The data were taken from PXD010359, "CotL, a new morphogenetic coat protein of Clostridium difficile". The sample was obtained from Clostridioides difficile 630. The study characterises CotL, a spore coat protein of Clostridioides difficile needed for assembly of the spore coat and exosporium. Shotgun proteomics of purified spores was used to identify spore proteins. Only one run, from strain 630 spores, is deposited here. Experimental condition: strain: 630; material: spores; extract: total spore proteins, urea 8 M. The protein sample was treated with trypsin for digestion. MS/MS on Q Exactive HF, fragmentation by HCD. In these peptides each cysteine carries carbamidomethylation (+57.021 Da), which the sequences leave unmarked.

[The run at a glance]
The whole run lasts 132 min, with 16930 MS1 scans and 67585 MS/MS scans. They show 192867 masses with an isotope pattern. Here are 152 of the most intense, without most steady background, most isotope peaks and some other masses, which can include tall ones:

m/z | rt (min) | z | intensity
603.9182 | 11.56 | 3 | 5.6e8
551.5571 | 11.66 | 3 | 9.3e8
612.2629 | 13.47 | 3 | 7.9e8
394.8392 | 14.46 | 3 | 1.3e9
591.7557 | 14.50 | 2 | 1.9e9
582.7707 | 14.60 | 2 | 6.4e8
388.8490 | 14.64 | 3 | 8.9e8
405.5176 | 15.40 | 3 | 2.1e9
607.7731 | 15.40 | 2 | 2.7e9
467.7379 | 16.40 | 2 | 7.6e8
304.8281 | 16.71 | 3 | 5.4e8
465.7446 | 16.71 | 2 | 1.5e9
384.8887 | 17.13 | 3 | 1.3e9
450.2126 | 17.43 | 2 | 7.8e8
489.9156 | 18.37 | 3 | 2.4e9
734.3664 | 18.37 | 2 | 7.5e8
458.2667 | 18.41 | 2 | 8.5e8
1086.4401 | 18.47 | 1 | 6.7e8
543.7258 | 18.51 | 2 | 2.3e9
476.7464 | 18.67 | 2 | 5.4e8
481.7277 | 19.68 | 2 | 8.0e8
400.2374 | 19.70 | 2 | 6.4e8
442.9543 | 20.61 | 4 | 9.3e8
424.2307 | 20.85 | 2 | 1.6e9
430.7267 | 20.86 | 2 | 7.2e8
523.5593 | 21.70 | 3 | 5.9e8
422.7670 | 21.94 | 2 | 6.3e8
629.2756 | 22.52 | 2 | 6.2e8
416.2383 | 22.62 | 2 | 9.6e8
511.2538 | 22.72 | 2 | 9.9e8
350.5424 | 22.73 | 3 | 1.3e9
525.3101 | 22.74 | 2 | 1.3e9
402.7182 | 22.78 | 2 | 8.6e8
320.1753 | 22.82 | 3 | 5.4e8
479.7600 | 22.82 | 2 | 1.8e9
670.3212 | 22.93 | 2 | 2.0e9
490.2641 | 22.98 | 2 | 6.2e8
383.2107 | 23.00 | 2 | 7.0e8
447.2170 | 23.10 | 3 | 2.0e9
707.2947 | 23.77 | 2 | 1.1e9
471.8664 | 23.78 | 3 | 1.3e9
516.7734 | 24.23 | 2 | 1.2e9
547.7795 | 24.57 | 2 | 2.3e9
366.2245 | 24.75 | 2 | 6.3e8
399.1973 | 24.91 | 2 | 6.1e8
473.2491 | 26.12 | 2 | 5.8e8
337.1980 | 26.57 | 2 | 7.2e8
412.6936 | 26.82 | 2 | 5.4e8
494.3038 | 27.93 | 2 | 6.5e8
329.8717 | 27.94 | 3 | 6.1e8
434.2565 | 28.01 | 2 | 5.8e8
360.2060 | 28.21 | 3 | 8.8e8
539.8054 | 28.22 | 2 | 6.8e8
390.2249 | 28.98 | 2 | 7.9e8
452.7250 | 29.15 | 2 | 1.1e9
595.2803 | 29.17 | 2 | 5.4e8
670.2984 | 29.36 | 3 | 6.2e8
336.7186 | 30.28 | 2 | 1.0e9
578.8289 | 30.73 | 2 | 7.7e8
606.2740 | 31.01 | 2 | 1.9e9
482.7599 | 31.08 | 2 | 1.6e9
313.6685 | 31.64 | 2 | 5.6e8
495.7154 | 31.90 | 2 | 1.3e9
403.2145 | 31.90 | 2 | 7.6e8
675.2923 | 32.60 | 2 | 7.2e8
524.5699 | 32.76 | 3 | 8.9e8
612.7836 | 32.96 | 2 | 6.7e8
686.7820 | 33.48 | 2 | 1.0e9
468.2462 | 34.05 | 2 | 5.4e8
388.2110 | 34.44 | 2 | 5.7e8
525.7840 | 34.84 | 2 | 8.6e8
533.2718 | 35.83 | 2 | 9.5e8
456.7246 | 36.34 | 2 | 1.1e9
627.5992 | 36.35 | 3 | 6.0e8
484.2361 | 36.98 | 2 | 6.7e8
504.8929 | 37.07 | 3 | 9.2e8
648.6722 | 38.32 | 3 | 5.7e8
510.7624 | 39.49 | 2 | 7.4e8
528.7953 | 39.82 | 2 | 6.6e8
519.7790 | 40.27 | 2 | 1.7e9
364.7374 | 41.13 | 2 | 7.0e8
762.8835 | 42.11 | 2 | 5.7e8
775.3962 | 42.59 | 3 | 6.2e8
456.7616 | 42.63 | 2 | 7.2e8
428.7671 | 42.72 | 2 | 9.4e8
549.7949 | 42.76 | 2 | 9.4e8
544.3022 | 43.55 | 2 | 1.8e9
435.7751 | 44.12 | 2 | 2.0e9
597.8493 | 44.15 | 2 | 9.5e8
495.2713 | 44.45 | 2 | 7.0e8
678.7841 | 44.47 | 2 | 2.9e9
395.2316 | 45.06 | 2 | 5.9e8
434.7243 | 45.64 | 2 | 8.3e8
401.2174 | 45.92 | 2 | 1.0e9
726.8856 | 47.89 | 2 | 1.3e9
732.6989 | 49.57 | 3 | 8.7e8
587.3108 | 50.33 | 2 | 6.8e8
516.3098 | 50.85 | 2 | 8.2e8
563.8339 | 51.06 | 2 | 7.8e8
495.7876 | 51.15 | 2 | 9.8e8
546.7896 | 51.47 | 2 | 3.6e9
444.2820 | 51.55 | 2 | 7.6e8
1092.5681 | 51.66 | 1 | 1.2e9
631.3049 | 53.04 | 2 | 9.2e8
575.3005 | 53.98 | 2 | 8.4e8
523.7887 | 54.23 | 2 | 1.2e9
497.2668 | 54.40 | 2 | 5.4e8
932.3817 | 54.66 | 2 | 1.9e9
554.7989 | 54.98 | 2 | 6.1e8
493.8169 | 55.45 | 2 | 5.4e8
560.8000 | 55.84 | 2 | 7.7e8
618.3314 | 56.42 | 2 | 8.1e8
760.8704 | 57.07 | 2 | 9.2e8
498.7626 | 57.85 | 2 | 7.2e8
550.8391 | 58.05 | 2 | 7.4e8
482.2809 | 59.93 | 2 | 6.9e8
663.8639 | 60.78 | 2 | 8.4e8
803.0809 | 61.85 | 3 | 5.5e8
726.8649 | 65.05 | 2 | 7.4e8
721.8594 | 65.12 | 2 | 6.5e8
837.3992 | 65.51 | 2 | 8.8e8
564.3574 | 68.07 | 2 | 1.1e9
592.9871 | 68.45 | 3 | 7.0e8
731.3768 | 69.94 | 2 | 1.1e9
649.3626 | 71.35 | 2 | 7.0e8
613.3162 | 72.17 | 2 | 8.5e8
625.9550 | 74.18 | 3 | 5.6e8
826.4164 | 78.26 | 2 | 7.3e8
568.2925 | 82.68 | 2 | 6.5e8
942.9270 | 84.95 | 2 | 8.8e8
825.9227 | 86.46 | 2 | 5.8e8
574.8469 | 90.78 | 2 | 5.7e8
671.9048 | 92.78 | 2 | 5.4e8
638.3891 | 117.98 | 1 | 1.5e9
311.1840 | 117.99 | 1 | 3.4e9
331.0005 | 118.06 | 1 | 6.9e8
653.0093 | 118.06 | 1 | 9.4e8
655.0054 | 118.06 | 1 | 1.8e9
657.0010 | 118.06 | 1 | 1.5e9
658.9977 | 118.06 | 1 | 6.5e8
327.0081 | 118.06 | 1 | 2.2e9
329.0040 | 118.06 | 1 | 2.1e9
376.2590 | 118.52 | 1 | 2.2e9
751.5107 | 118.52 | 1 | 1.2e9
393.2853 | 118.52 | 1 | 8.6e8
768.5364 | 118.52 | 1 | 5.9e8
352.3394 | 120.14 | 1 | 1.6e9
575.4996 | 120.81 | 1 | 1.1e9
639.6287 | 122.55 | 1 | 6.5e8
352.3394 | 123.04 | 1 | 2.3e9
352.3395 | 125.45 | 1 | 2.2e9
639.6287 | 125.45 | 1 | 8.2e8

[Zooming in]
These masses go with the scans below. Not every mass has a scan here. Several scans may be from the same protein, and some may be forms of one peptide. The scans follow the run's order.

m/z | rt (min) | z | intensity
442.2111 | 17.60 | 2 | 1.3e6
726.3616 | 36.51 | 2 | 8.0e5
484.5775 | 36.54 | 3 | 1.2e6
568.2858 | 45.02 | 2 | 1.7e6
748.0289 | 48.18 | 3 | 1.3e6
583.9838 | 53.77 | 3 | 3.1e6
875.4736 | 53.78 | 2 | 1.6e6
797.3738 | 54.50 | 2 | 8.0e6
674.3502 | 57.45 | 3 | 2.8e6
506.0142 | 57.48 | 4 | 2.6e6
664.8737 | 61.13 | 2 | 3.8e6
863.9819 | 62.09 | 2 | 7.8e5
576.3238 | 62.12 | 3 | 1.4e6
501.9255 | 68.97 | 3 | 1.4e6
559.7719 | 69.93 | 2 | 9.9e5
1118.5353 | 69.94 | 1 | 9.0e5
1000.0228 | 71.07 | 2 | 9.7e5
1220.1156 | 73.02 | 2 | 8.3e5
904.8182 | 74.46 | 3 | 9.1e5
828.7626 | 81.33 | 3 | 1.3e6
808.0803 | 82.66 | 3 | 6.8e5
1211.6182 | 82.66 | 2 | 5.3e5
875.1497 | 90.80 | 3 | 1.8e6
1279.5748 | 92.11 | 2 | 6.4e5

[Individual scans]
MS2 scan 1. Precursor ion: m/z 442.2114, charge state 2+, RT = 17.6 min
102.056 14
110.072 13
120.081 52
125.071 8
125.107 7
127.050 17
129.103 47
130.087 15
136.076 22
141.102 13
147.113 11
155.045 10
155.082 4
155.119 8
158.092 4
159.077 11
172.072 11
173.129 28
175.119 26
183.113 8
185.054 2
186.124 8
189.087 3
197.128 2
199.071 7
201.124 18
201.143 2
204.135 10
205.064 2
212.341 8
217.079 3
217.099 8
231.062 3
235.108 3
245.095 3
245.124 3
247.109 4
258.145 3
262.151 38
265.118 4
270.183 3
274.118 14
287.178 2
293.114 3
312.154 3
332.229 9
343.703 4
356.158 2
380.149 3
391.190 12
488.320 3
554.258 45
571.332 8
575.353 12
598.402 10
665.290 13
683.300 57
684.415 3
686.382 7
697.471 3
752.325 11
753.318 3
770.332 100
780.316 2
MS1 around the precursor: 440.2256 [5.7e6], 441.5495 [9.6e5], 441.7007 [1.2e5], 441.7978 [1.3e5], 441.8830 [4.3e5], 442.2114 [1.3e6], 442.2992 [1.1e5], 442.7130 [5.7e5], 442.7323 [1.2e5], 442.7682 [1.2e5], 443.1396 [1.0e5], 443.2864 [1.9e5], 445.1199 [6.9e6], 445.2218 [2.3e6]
Fragment annotation:
m/z 175.12: y1 +R
m/z 262.15: y2 +S
m/z 391.19: y3 +E
m/z 554.26: y4 +Y
m/z 683.30: y5 +E
m/z 770.33: y6 +S
m/z 201.12: b2 +LS
m/z 158.09: y1-NH3
m/z 245.12: y2-NH3
m/z 665.29: y5-H2O
m/z 752.33: y6-H2O
m/z 183.11: b2-H2O
m/z 312.15: b3-H2O
m/z 173.13: a2
m/z 265.12: EY-CO internal
m/z 293.11: EY internal
m/z 102.06: Imm-E
m/z 136.08: Imm-Y
Assignment: LSEYESR
Estimated confidence: confident
From: Ribosomal RNA small subunit methyltransferase H (rsmH, Q182Z2)

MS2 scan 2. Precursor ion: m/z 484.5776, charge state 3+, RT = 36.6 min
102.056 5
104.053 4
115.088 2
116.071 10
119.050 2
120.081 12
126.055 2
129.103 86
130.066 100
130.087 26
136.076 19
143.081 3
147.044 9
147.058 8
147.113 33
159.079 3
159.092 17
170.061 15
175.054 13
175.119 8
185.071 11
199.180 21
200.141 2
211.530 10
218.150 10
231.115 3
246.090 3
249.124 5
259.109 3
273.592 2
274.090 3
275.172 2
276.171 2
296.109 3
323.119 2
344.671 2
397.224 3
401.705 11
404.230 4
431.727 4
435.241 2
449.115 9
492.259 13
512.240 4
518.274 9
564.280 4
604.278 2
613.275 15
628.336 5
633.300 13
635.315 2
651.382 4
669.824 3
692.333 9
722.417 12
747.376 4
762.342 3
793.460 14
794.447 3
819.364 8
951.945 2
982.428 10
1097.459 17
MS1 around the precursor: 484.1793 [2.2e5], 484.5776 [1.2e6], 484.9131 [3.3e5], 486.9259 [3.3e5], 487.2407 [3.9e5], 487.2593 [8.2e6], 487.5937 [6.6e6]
Fragment annotation:
m/z 147.11: y1 +K
m/z 218.15: y2 +A
m/z 404.23: y3 +W
m/z 518.27: y4 +N
m/z 633.30: y5 +D
m/z 762.34: y6 +E
m/z 819.36: y7 +G
m/z 982.43: y8 +Y
m/z 1097.46: y9 +D
m/z 613.28: y10++ +K
m/z 669.82: y11++ +I
m/z 129.10: y1-H2O
m/z 130.09: y1-NH3
m/z 200.14: y2-H2O
m/z 604.28: y10-H2O++
m/z 401.71: b7-NH3++
m/z 199.18: a2
m/z 102.06: Imm-E
m/z 136.08: Imm-Y
m/z 159.09: Imm-W
Assignment: IIKDYGEDNWAK
Estimated confidence: confident
From: Ribosomal RNA small subunit methyltransferase H (rsmH, Q182Z2)

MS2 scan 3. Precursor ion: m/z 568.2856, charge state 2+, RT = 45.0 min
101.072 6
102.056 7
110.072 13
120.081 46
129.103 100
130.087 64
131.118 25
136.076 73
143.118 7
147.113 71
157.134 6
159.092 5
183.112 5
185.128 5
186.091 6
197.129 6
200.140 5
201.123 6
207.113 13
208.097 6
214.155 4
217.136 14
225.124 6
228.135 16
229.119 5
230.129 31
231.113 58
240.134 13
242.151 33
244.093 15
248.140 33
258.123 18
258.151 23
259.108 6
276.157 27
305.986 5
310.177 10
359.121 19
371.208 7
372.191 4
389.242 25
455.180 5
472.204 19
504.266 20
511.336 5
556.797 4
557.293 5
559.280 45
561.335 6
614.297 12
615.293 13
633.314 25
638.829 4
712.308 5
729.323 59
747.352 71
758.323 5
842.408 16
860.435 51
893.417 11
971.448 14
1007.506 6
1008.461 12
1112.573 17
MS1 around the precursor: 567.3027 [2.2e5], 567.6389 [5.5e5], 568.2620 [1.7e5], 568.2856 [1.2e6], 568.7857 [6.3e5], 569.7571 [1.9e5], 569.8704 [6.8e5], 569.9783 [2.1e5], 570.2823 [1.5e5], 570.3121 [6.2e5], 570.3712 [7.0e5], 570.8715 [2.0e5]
Fragment annotation:
m/z 147.11: y1 +K
m/z 276.16: y2 +E
m/z 389.24: y3 +I
m/z 504.27: y4 +D
m/z 633.31: y5 +E
m/z 747.35: y6 +N
m/z 860.44: y7 +L
m/z 1007.51: y8 +F
m/z 129.10: y1-H2O
m/z 130.09: y1-NH3
m/z 615.29: y5-H2O
m/z 258.12: b2-H2O
m/z 259.11: b2-NH3
m/z 371.21: b3-H2O
m/z 372.19: b3-NH3
m/z 614.30: b5-H2O
m/z 729.32: b6-H2O
m/z 842.41: b7-H2O
m/z 971.45: b8-H2O
m/z 101.07: a1
m/z 248.14: a2
m/z 559.28: precursor-H2O++
m/z 200.14: LN-CO internal
m/z 201.12: DI-CO internal
m/z 228.14: LN internal
m/z 229.12: DI internal
m/z 244.09: NE internal
m/z 359.12: NED internal
m/z 472.20: LNED internal
m/z 102.06: Imm-E
m/z 120.08: Imm-F
Assignment: QFLNEDIEK
Estimated confidence: confident
From: Lipoprotein (CD630_27010, Q183D5)

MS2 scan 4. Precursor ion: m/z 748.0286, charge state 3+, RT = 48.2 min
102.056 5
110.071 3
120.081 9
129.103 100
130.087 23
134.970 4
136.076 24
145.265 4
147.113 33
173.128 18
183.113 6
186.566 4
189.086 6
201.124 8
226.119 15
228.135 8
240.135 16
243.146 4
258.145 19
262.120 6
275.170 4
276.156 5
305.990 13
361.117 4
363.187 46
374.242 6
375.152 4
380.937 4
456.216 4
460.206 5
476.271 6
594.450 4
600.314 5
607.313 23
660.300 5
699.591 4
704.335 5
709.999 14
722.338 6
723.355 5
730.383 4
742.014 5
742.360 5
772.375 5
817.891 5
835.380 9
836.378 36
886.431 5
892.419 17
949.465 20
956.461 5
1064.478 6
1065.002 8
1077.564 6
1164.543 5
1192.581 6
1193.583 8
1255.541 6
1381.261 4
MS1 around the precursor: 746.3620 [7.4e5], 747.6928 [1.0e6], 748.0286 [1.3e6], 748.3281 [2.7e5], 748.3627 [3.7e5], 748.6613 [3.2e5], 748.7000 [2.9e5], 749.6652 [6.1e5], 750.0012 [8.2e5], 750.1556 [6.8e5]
Fragment annotation:
m/z 147.11: y1 +K
m/z 276.16: y2 +E
m/z 363.19: y3 +S
m/z 476.27: y4 +I
m/z 607.31: y5 +M
m/z 722.34: y6 +D
m/z 836.38: y7 +N
m/z 949.47: y8 +I
m/z 1077.56: y9 +K
m/z 1192.58: y10 +D
m/z 892.42: y15++
m/z 956.46: y16++ +K
m/z 1064.48: y18++ +SE
m/z 710.00: y18+++
m/z 201.12: b2 +IS
m/z 772.38: b7
m/z 886.43: b8 +N
m/z 817.89: b14++
m/z 129.10: y1-H2O
m/z 130.09: y1-NH3
m/z 258.15: y2-H2O
m/z 704.34: y6-H2O
m/z 183.11: b2-H2O
m/z 173.13: a2
m/z 742.01: precursor-NH3+++
m/z 228.14: IN internal
m/z 361.12: NDM internal
m/z 460.21: SEKD internal
m/z 102.06: Imm-E
m/z 136.08: Imm-Y
m/z 1193.58: y10 13C
Assignment: ISEKDAQNYDKINDMISEK picked at isotope +1
Estimated confidence: confident
From: Lipoprotein (CD630_27010, Q183D5)

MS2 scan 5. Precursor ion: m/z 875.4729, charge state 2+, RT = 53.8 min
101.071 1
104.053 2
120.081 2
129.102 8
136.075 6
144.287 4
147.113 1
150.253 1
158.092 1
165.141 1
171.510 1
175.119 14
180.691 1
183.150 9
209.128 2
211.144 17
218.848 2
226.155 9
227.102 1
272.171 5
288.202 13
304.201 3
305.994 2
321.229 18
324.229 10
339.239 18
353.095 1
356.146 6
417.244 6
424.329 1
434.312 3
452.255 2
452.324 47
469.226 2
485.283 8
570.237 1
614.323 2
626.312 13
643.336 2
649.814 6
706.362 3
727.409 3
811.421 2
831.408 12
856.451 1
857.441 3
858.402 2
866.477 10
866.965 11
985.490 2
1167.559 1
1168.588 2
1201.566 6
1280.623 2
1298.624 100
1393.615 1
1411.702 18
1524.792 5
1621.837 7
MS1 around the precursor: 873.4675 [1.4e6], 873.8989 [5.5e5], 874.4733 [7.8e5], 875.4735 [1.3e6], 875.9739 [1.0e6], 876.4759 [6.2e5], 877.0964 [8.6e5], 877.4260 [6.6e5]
Fragment annotation:
m/z 175.12: y1 +R
m/z 272.17: y2 +P
m/z 485.28: y4 +VN
m/z 614.32: y5 +E
m/z 727.41: y6 +I
m/z 856.45: y7 +E
m/z 985.49: y8 +E
m/z 1201.57: y10 +SE
m/z 1298.62: y11 +P
m/z 649.81: y11++
m/z 1411.70: y12 +L
m/z 706.36: y12++
m/z 1524.79: y13 +I
m/z 1621.84: y14 +P
m/z 811.42: y14++
m/z 226.16: b2 +KP
m/z 339.24: b3 +I
m/z 452.32: b4 +L
m/z 158.09: y1-NH3
m/z 1280.62: y11-H2O
m/z 209.13: b2-NH3
m/z 321.23: b3-H2O
m/z 434.31: b4-H2O
m/z 424.33: a4
m/z 866.48: precursor-H2O++
m/z 866.97: precursor-NH3++
m/z 183.15: PI-CO internal
m/z 211.14: PI internal
m/z 324.23: PIL internal
Assignment: KPILPSEEEIEVNPR
Estimated confidence: confident
From: Ribosomal RNA small subunit methyltransferase H (rsmH, Q182Z2)

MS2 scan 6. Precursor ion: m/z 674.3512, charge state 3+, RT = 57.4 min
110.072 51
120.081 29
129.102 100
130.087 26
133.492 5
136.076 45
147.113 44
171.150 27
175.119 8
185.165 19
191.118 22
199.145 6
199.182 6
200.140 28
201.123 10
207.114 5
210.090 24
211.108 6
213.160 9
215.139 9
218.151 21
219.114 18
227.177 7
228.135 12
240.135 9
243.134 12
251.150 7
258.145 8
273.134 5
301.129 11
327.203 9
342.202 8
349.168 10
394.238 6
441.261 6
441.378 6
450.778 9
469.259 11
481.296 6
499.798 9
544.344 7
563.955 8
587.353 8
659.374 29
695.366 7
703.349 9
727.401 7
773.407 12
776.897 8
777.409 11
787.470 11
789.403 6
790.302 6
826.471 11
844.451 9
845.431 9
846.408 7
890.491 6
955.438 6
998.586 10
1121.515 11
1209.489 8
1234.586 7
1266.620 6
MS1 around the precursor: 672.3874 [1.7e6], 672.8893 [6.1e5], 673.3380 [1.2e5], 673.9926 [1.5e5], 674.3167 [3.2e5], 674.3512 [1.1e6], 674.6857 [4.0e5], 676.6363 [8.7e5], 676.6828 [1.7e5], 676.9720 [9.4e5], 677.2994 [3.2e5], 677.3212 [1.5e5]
Fragment annotation:
m/z 147.11: y1 +K
m/z 218.15: y2 +A
m/z 544.34: y5 +VNI
m/z 659.37: y6 +D
m/z 787.47: y7 +K
m/z 394.24: y7++
m/z 450.78: y8++ +L
m/z 695.37: y13++
m/z 776.90: y14++ +Y
m/z 845.43: y15++ +H
m/z 563.96: y15+++
m/z 219.11: b2 +AF
m/z 469.26: b4 +IH
m/z 703.35: b6 +YA
m/z 1234.59: b11
m/z 129.10: y1-H2O
m/z 130.09: y1-NH3
m/z 200.14: y2-H2O
m/z 201.12: y2-NH3
m/z 191.12: a2
m/z 441.26: a4
m/z 228.14: NI internal
m/z 251.15: IH internal
m/z 273.13: HY-CO internal
m/z 301.13: HY internal
m/z 327.20: VNI internal
m/z 110.07: Imm-H
m/z 120.08: Imm-F
m/z 136.08: Imm-Y
Assignment: AFIHYASTDDLKDVNIAK
Estimated confidence: confident
From: Lipoprotein (CD630_27010, Q183D5)

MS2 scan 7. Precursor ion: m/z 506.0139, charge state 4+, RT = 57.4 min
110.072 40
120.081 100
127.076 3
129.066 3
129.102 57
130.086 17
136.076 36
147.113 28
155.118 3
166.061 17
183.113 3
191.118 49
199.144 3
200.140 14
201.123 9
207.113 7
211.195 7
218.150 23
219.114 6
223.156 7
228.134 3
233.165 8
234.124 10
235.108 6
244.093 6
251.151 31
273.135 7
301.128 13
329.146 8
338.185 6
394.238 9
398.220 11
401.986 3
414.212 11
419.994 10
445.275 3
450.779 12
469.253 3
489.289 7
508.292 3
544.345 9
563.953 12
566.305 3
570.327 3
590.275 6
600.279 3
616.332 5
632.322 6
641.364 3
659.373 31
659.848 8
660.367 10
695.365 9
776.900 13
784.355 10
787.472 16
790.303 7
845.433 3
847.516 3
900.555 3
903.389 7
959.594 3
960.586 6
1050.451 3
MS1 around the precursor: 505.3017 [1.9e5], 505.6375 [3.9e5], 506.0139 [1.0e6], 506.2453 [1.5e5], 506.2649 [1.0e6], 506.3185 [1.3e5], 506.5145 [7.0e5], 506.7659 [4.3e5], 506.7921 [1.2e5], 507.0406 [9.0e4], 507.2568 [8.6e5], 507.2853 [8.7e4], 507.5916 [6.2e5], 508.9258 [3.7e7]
Same neutral mass as scan 6, in a different charge state and at about the same time. Recurring here: that scan's y6, y7, y7++, y8++, y13++, y14++, y15++ and y15+++.
Fragment annotation:
m/z 147.11: y1 +K
m/z 218.15: y2 +A
m/z 445.28: y4 +NI
m/z 544.35: y5 +V
m/z 659.37: y6 +D
m/z 787.47: y7 +K
m/z 394.24: y7++
m/z 900.56: y8 +L
m/z 450.78: y8++
m/z 508.29: y9++ +D
m/z 616.33: y11++ +TD
m/z 659.85: y12++ +S
m/z 695.37: y13++ +A
m/z 776.90: y14++ +Y
m/z 845.43: y15++ +H
m/z 563.95: y15+++
m/z 219.11: b2 +AF
m/z 469.25: b4 +IH
m/z 632.32: b5 +Y
m/z 129.10: y1-H2O
m/z 130.09: y1-NH3
m/z 200.14: y2-H2O
m/z 201.12: y2-NH3
m/z 641.36: y6-H2O
m/z 191.12: a2
m/z 207.11: YA-CO internal
m/z 223.16: IH-CO internal
m/z 228.13: NI internal
m/z 235.11: YA internal
m/z 251.15: IH internal
m/z 273.14: HY-CO internal
m/z 301.13: HY internal
m/z 329.15: DVN internal
m/z 398.22: FIH internal
m/z 414.21: IHY internal
m/z 110.07: Imm-H
m/z 120.08: Imm-F
m/z 136.08: Imm-Y
Assignment: AFIHYASTDDLKDVNIAK
Estimated confidence: confident
From: Lipoprotein (CD630_27010, Q183D5)

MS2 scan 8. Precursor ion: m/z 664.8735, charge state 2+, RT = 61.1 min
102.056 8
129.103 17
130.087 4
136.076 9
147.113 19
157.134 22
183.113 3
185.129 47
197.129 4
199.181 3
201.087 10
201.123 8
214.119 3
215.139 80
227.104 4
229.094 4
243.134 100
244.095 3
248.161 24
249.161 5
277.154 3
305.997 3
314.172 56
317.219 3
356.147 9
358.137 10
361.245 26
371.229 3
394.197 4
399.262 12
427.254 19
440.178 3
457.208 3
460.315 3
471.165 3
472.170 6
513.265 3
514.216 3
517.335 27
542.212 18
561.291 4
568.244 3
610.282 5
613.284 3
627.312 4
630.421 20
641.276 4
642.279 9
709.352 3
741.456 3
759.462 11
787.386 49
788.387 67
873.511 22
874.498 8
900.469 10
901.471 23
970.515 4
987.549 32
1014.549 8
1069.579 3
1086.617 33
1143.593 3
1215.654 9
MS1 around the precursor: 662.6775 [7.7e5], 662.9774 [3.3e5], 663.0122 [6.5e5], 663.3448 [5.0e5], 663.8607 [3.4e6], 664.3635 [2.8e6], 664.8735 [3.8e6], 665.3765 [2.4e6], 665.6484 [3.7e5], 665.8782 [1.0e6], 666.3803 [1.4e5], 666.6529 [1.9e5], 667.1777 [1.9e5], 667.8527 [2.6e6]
Fragment annotation:
m/z 147.11: y1 +K
m/z 248.16: y2 +T
m/z 361.25: y3 +I
m/z 460.32: y4 +V
m/z 517.34: y5 +G
m/z 630.42: y6 +L
m/z 759.46: y7 +E
m/z 873.51: y8 +N
m/z 987.55: y9 +N
m/z 1086.62: y10 +V
m/z 1215.65: y11 +E
m/z 243.13: b2 +IE
m/z 129.10: y1-H2O
m/z 130.09: y1-NH3
m/z 741.46: y7-H2O
m/z 371.23: y7-H2O++
m/z 970.52: y9-NH3
m/z 215.14: a2
m/z 214.12: VN internal
m/z 229.09: NN internal
m/z 244.10: NE internal
m/z 358.14: NNE internal
m/z 457.21: EVNN internal
m/z 102.06: Imm-E
Assignment: IEVNNELGVITK
Estimated confidence: confident
From: Ribosomal RNA small subunit methyltransferase H (rsmH, Q182Z2)

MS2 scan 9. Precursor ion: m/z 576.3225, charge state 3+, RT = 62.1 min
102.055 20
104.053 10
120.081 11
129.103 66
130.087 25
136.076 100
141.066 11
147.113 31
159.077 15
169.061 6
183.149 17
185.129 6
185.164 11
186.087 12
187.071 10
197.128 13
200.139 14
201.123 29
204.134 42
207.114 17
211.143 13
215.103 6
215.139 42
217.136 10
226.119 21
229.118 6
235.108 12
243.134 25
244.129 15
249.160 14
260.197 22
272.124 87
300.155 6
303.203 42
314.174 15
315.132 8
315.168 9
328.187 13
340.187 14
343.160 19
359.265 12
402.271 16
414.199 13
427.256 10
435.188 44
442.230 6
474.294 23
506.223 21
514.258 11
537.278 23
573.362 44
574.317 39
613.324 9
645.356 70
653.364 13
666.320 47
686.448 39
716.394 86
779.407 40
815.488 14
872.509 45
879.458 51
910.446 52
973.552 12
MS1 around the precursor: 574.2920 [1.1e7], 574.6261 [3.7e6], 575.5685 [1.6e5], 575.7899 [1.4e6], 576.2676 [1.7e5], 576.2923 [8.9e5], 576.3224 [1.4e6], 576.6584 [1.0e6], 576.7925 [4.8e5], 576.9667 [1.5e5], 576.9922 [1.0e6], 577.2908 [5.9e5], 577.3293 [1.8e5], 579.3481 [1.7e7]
Fragment annotation:
m/z 147.11: y1 +K
m/z 260.20: y2 +I
m/z 359.27: y3 +V
m/z 474.29: y4 +D
m/z 573.36: y5 +V
m/z 686.45: y6 +L
m/z 815.49: y7 +E
m/z 872.51: y8 +G
m/z 973.55: y9 +T
m/z 186.09: b2 +AN
m/z 653.36: b6
m/z 129.10: y1-H2O
m/z 130.09: y1-NH3
m/z 169.06: b2-NH3
m/z 102.06: Imm-E
Assignment: ANKPIETTGELVDVIK
Estimated confidence: confident
From: Ribosomal RNA small subunit methyltransferase H (rsmH, Q182Z2)
Another precursor seems to contribute: EIMLETNFR (2+, m/z 576.79): b2 243.13, y4 537.28, y5 666.32, y6 779.41, y7 910.45

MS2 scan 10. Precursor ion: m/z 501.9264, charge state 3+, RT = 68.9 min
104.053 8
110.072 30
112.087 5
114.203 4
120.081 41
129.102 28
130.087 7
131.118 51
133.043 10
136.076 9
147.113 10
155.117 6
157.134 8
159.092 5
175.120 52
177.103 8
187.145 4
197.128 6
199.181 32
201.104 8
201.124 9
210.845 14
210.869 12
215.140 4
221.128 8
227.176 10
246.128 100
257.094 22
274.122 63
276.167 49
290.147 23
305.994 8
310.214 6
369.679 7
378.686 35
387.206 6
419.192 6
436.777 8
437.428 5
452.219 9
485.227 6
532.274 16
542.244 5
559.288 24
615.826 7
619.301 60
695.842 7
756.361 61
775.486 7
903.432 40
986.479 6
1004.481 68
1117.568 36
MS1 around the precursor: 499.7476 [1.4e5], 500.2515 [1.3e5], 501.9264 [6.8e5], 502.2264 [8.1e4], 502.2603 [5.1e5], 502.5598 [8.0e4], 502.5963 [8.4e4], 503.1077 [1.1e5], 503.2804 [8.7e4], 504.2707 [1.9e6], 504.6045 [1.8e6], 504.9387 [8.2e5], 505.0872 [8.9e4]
Fragment annotation:
m/z 175.12: y1 +R
m/z 290.15: y2 +D
m/z 419.19: y3 +E
m/z 532.27: y4 +L
m/z 619.30: y5 +S
m/z 756.36: y6 +H
m/z 378.69: y6++
m/z 903.43: y7 +F
m/z 452.22: y7++
m/z 1004.48: y8 +T
m/z 1117.57: y9 +I
m/z 559.29: y9++
m/z 615.83: y10++ +I
m/z 695.84: y11++ +C
m/z 274.12: b2 +IC
m/z 387.21: b3 +I
m/z 369.68: y6-H2O++
m/z 986.48: y8-H2O
m/z 246.13: a2
m/z 187.15: IT-CO internal
m/z 197.13: IT-H2O internal
m/z 199.18: II-CO internal
m/z 201.12: SL internal
m/z 215.14: IT internal
m/z 227.18: II internal
m/z 110.07: Imm-H
m/z 112.09: Imm-R-NH3
m/z 120.08: Imm-F
m/z 133.04: Imm-C(cam)
Assignment: ICIITFHSLEDR
Estimated confidence: confident
From: Ribosomal RNA small subunit methyltransferase H (rsmH, Q182Z2)

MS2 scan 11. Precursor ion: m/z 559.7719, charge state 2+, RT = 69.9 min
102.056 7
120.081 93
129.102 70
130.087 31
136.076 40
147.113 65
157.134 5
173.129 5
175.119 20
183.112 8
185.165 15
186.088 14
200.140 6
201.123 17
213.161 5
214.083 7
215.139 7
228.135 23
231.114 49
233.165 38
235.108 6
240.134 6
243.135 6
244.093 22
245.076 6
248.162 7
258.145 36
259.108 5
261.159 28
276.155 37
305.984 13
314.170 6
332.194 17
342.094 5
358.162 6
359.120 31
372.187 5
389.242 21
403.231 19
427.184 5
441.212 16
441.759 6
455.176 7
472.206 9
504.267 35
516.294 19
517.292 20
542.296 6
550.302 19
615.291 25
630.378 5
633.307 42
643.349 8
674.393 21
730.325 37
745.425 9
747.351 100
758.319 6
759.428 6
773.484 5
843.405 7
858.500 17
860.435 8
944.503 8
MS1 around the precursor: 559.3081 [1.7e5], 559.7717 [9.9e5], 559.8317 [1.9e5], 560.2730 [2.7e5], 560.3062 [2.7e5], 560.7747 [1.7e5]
Relative to scan 3, this peptide measures about 17.03 Da lighter. Recurring here: scan 3's y1, y2, y3, y4, y5, y6 and y7.
Fragment annotation:
m/z 147.11: y1 +K
m/z 276.16: y2 +E
m/z 389.24: y3 +I
m/z 504.27: y4 +D
m/z 633.31: y5 +E
m/z 747.35: y6 +N
m/z 860.44: y7 +L
m/z 259.11: b2 +[-17.0265]-QF
m/z 372.19: b3 +L
m/z 129.10: y1-H2O
m/z 130.09: y1-NH3
m/z 258.15: y2-H2O
m/z 615.29: y5-H2O
m/z 730.33: y6-NH3
m/z 231.11: a2
m/z 200.14: LN-CO internal
m/z 215.14: IE-CO internal
m/z 228.14: LN internal
m/z 233.17: FL-CO internal
m/z 243.14: IE internal
m/z 244.09: NE internal
m/z 245.08: ED internal
m/z 261.16: FL internal
m/z 358.16: EDI internal
m/z 359.12: NED internal
m/z 472.21: LNED internal
m/z 102.06: Imm-E
m/z 120.08: Imm-F
Assignment: [-17.0265]-QFLNEDIEK
Estimated confidence: confident
From: Lipoprotein (CD630_27010, Q183D5)

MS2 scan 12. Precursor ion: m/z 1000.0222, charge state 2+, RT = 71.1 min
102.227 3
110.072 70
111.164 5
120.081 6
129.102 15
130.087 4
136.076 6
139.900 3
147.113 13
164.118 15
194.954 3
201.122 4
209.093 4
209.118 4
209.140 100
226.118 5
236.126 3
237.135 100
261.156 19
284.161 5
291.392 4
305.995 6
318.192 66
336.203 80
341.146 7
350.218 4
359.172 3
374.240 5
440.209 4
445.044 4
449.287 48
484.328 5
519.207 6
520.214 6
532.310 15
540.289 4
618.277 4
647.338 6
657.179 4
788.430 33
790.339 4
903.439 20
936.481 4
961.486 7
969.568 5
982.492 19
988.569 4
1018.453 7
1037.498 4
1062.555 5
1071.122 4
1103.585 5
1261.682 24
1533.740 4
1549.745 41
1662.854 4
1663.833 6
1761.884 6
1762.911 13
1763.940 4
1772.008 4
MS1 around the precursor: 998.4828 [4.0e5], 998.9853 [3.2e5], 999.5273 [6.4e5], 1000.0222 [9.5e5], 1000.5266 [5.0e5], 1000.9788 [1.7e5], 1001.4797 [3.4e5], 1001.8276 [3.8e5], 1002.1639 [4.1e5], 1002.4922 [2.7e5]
Fragment annotation:
m/z 147.11: y1 +K
m/z 261.16: y2 +N
m/z 374.24: y3 +I
m/z 532.31: y5 +SA
m/z 647.34: y6 +D
m/z 961.49: y9 +SNI
m/z 1062.56: y10 +T
m/z 1549.75: y14
m/z 1662.85: y15 +L
m/z 1761.88: y16 +V
m/z 237.14: b2 +HV
m/z 336.20: b3 +V
m/z 449.29: b4 +L
m/z 936.48: b8
m/z 129.10: y1-H2O
m/z 130.09: y1-NH3
m/z 318.19: b3-H2O
m/z 209.14: a2
m/z 341.15: PEN internal
m/z 110.07: Imm-H
m/z 120.08: Imm-F
Assignment: HVVLPENFTSNIDSAINK picked at isotope +1
Estimated confidence: confident
From: Lipoprotein (CD630_27010, Q183D5)

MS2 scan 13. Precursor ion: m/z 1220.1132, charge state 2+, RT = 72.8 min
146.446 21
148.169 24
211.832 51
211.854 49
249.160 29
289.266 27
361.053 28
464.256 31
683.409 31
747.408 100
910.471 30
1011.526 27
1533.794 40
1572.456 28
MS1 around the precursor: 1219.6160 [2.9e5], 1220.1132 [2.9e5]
Fragment annotation:
m/z 464.26: y4
m/z 747.41: y7 +PSV
m/z 910.47: y8 +Y
m/z 1011.53: y9 +T
m/z 1533.79: y14
m/z 683.41: y7-CH4SO
m/z 249.16: a2
Assignment: YIVAEQSNPSPIQTYPSVM[+15.9949]GLK picked at isotope +1
Estimated confidence: doubtful
Lower-ranked matches: YIVAEQSN[+0.9840]PSPIQTYPSVM[+15.9949]GLK (doubtful); YIVAEQ[+0.9840]SNPSPIQTYPSVM[+15.9949]GLK (doubtful)
Either deamidation, or the instrument picked a heavier isotope.
From: Lipoprotein (CD630_27010, Q183D5), if the peptide is right

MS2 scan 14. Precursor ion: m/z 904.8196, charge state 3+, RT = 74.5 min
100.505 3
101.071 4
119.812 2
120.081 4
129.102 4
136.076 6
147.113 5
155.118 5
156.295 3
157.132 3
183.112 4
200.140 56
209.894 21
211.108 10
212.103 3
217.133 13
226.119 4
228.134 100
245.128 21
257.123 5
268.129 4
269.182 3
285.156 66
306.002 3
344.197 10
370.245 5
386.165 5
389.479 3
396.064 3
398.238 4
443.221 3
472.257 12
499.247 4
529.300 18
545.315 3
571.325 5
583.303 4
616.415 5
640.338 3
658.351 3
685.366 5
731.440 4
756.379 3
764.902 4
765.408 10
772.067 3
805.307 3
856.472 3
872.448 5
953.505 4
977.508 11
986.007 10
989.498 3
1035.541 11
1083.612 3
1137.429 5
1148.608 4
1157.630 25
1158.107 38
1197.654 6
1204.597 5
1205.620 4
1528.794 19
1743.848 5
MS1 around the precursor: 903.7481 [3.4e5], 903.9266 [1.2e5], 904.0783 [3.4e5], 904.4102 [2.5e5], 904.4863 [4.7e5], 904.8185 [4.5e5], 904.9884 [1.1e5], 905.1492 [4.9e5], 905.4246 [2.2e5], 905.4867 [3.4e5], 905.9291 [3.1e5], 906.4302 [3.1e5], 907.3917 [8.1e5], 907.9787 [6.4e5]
Fragment annotation:
m/z 147.11: y1 +K
m/z 616.42: y5
m/z 731.44: y6 +D
m/z 1528.79: y13
m/z 764.90: y13++
m/z 872.45: y15++ +NT
m/z 986.01: y17++ +QV
m/z 1035.54: y18++ +V
m/z 228.13: b2 +NI
m/z 285.16: b3 +G
m/z 398.24: b4 +L
m/z 129.10: y1-H2O
m/z 756.38: y13-NH3++
m/z 977.51: y17-NH3++
m/z 1148.61: y20-H2O++
m/z 1205.62: y21-NH3++
m/z 211.11: b2-NH3
m/z 268.13: b3-NH3
m/z 200.14: a2
m/z 370.25: a4
m/z 212.10: PN internal
m/z 217.13: PF-CO internal
m/z 245.13: PF internal
m/z 344.20: PFV internal
m/z 443.22: QVNT internal
m/z 472.26: PFVQ internal
m/z 571.33: PFVQV internal
m/z 685.37: PFVQVN internal
m/z 101.07: Imm-Q
m/z 120.08: Imm-F
m/z 765.41: y13++ 13C
Assignment: NIGLPFVQVNTPNINTEEDKNKVK picked at isotope +1
Estimated confidence: fairly confident
From: Lipoprotein (CD630_27010, Q183D5)

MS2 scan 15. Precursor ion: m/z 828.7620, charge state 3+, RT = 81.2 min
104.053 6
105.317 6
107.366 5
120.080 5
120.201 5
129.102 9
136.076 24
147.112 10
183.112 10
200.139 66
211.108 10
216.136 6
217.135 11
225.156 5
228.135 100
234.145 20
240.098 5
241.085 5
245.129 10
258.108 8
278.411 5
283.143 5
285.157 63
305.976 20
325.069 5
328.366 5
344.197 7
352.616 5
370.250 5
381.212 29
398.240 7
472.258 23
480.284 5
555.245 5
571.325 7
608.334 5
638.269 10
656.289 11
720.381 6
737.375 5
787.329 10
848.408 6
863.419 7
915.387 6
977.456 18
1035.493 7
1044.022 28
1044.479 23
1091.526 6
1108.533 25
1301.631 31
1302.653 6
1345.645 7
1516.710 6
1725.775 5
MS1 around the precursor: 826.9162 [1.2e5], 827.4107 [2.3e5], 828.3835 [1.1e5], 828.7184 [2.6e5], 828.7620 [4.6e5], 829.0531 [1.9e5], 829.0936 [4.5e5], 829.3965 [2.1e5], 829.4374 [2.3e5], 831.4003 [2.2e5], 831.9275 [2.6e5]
Fragment annotation:
m/z 147.11: y1 +K
m/z 863.42: y7
m/z 977.46: y8 +N
m/z 1301.63: y11 +PNI
m/z 1516.71: y13 +NT
m/z 1044.02: y18++
m/z 228.14: b2 +NI
m/z 285.16: b3 +G
m/z 398.24: b4 +L
m/z 129.10: y1-H2O
m/z 211.11: b2-NH3
m/z 381.21: b4-NH3
m/z 200.14: a2
m/z 217.14: PF-CO internal
m/z 245.13: PF internal
m/z 344.20: PFV internal
m/z 472.26: PFVQ internal
m/z 571.33: PFVQV internal
m/z 120.08: Imm-F
Assignment: NIGLPFVQVNTPNINTEEDKNK
Estimated confidence: fairly confident
From: Lipoprotein (CD630_27010, Q183D5)

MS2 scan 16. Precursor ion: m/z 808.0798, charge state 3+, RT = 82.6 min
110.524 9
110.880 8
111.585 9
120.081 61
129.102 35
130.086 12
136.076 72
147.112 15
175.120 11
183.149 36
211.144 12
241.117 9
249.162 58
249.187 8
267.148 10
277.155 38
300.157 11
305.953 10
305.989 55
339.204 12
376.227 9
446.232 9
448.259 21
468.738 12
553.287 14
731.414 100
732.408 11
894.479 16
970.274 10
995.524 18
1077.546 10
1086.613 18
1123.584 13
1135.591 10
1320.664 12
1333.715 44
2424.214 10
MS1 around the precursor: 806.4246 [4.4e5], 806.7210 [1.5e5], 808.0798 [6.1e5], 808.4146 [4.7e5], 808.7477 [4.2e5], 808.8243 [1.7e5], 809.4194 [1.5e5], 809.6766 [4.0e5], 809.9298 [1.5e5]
Fragment annotation:
m/z 147.11: y1 +K
m/z 448.26: y4 +MGL
m/z 731.41: y7 +PSV
m/z 894.48: y8 +Y
m/z 995.52: y9 +T
m/z 1123.58: y10 +Q
m/z 1333.72: y12 +PI
m/z 277.16: b2 +YI
m/z 376.23: b3 +V
m/z 129.10: y1-H2O
m/z 130.09: y1-NH3
m/z 553.29: y10-H2O++
m/z 249.16: a2
m/z 183.15: PI-CO internal
m/z 211.14: PI internal
m/z 300.16: VAE internal
m/z 339.20: PIQ internal
m/z 136.08: Imm-Y
Assignment: YIVAEQSNPSPIQTYPSVMGLK
Estimated confidence: fairly confident
From: Lipoprotein (CD630_27010, Q183D5)

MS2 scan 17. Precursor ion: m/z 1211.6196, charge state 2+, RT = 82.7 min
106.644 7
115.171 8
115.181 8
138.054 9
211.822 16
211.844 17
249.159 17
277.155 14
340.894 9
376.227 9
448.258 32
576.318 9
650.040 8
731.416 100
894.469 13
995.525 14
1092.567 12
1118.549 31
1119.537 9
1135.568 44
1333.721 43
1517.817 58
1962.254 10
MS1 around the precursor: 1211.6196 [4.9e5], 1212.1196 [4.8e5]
Same neutral mass as scan 16, in a different charge state and at about the same time. The peaks in common include scan 16's b2, b3, y4, y7, y8, y9 and y12.
Fragment annotation:
m/z 448.26: y4
m/z 731.42: y7 +PSV
m/z 894.47: y8 +Y
m/z 995.53: y9 +T
m/z 1333.72: y12 +PIQ
m/z 1517.82: y14 +PS
m/z 277.16: b2 +YI
m/z 376.23: b3 +V
m/z 249.16: a2
Assignment: YIVAEQSNPSPIQTYPSVMGLK
Estimated confidence: fairly confident
From: Lipoprotein (CD630_27010, Q183D5)

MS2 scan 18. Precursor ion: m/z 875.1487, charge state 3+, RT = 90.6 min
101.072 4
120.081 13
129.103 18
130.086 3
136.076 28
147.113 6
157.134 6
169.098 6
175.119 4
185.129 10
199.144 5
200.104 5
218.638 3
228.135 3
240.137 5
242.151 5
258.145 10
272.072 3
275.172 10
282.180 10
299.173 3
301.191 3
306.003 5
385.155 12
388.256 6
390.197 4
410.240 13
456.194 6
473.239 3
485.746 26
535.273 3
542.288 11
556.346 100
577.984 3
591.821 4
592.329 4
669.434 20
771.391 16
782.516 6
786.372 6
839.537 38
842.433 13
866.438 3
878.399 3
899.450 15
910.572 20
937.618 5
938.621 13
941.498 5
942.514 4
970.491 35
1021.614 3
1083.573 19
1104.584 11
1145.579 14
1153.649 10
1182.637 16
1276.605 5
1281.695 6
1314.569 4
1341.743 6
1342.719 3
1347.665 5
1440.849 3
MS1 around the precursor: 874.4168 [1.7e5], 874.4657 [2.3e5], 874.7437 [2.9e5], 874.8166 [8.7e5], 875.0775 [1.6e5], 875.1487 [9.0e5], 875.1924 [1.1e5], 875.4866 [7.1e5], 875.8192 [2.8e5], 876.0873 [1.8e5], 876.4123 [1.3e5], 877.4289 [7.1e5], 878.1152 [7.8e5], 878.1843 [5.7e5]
Fragment annotation:
m/z 147.11: y1 +K
m/z 275.17: y2 +Q
m/z 388.26: y3 +L
m/z 556.35: y5 +PA
m/z 669.43: y6 +L
m/z 782.52: y7 +L
m/z 839.54: y8 +G
m/z 910.57: y9 +A
m/z 1153.65: y11 +DQ
m/z 1341.74: y13 +ST
m/z 185.13: b2 +LA
m/z 771.39: b7
m/z 899.45: b8 +Q
m/z 970.49: b9 +A
m/z 485.75: b9++
m/z 1083.57: b10 +I
m/z 542.29: b10++
m/z 1182.64: b11 +V
m/z 591.82: b11++
m/z 1281.70: b12 +V
m/z 129.10: y1-H2O
m/z 130.09: y1-NH3
m/z 258.15: y2-NH3
m/z 1021.61: y10-NH3
m/z 157.13: a2
m/z 169.10: PA internal
m/z 199.14: VV internal
m/z 200.10: QA internal
m/z 228.14: VQ internal
m/z 242.15: LQ internal
m/z 282.18: LPA internal
m/z 299.17: VQA internal
m/z 410.24: PALQ internal
m/z 101.07: Imm-Q
Assignment: LADDKEVQAIVVSTDQAGLLPALQK picked at isotope +1
Estimated confidence: confident
From: Lipoprotein (CD630_27010, Q183D5)

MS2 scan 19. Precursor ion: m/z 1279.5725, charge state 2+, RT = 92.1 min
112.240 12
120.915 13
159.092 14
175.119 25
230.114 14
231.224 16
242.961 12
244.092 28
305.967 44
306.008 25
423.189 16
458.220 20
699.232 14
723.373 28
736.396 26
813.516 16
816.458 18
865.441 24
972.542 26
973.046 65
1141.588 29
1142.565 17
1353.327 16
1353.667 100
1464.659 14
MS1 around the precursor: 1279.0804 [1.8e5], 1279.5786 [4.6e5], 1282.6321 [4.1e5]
Fragment annotation:
m/z 175.12: y1 +R
m/z 736.40: y6
m/z 865.44: y7 +E
m/z 1141.59: y9 +YL
m/z 1353.67: y11 +PD
m/z 244.09: b2 +QD
m/z 458.22: b4 +LT
Assignment: QDLTQEDVCDPDYLEAFTELR picked at isotope +1
Estimated confidence: fairly confident
From: Lipoprotein (CD630_27010, Q183D5)

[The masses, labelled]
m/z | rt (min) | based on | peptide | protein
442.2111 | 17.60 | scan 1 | LSEYESR | rsmH
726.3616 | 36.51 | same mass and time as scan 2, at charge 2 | IIKDYGEDNWAK | rsmH
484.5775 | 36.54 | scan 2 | IIKDYGEDNWAK | rsmH
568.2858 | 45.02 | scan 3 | QFLNEDIEK | Lipoprotein (Q183D5)
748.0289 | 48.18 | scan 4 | ISEKDAQNYDKINDMISEK picked at isotope +1 | Lipoprotein (Q183D5)
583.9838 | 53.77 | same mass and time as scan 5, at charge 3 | KPILPSEEEIEVNPR | rsmH
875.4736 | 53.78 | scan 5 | KPILPSEEEIEVNPR | rsmH
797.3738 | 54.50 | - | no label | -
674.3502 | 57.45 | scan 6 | AFIHYASTDDLKDVNIAK | Lipoprotein (Q183D5)
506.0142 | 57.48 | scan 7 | AFIHYASTDDLKDVNIAK | Lipoprotein (Q183D5)
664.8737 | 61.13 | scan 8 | IEVNNELGVITK | rsmH
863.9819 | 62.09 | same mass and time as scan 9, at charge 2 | ANKPIETTGELVDVIK | rsmH
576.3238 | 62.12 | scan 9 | ANKPIETTGELVDVIK | rsmH
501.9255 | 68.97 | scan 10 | ICIITFHSLEDR | rsmH
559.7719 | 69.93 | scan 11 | [-17.0265]-QFLNEDIEK | Lipoprotein (Q183D5)
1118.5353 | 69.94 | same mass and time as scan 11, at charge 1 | [-17.0265]-QFLNEDIEK | Lipoprotein (Q183D5)
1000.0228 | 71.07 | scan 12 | HVVLPENFTSNIDSAINK picked at isotope +1 | Lipoprotein (Q183D5)
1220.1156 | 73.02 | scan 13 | YIVAEQSNPSPIQTYPSVM[+15.9949]GLK picked at isotope +1 (only a guess) | Lipoprotein (Q183D5), if the peptide is right
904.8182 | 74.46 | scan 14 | NIGLPFVQVNTPNINTEEDKNKVK picked at isotope +1 | Lipoprotein (Q183D5)
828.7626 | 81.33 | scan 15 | NIGLPFVQVNTPNINTEEDKNK | Lipoprotein (Q183D5)
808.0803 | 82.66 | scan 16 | YIVAEQSNPSPIQTYPSVMGLK | Lipoprotein (Q183D5)
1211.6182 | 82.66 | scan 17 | YIVAEQSNPSPIQTYPSVMGLK | Lipoprotein (Q183D5)
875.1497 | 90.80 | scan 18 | LADDKEVQAIVVSTDQAGLLPALQK picked at isotope +1 | Lipoprotein (Q183D5)
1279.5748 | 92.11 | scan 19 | QDLTQEDVCDPDYLEAFTELR picked at isotope +1 | Lipoprotein (Q183D5)

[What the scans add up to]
- Scans 1, 2, 5, 8, 9 and 10: 6 peptides of Ribosomal RNA small subunit methyltransferase H (rsmH, Q182Z2). These scans cover residues 66-72, 151-162, 173-188, 212-223, 238-249 and 285-299 of its 311 residues.
- Scans 3, 4, 6, 7, 11, 12, 14, 15, 16, 17, 18 and 19: 9 peptides of Lipoprotein (CD630_27010, Q183D5). These scans cover residues 85-102, 106-130, 182-199, 210-242, 273-313 and 348-368 of its 395 residues. Scan 13 may belong here too.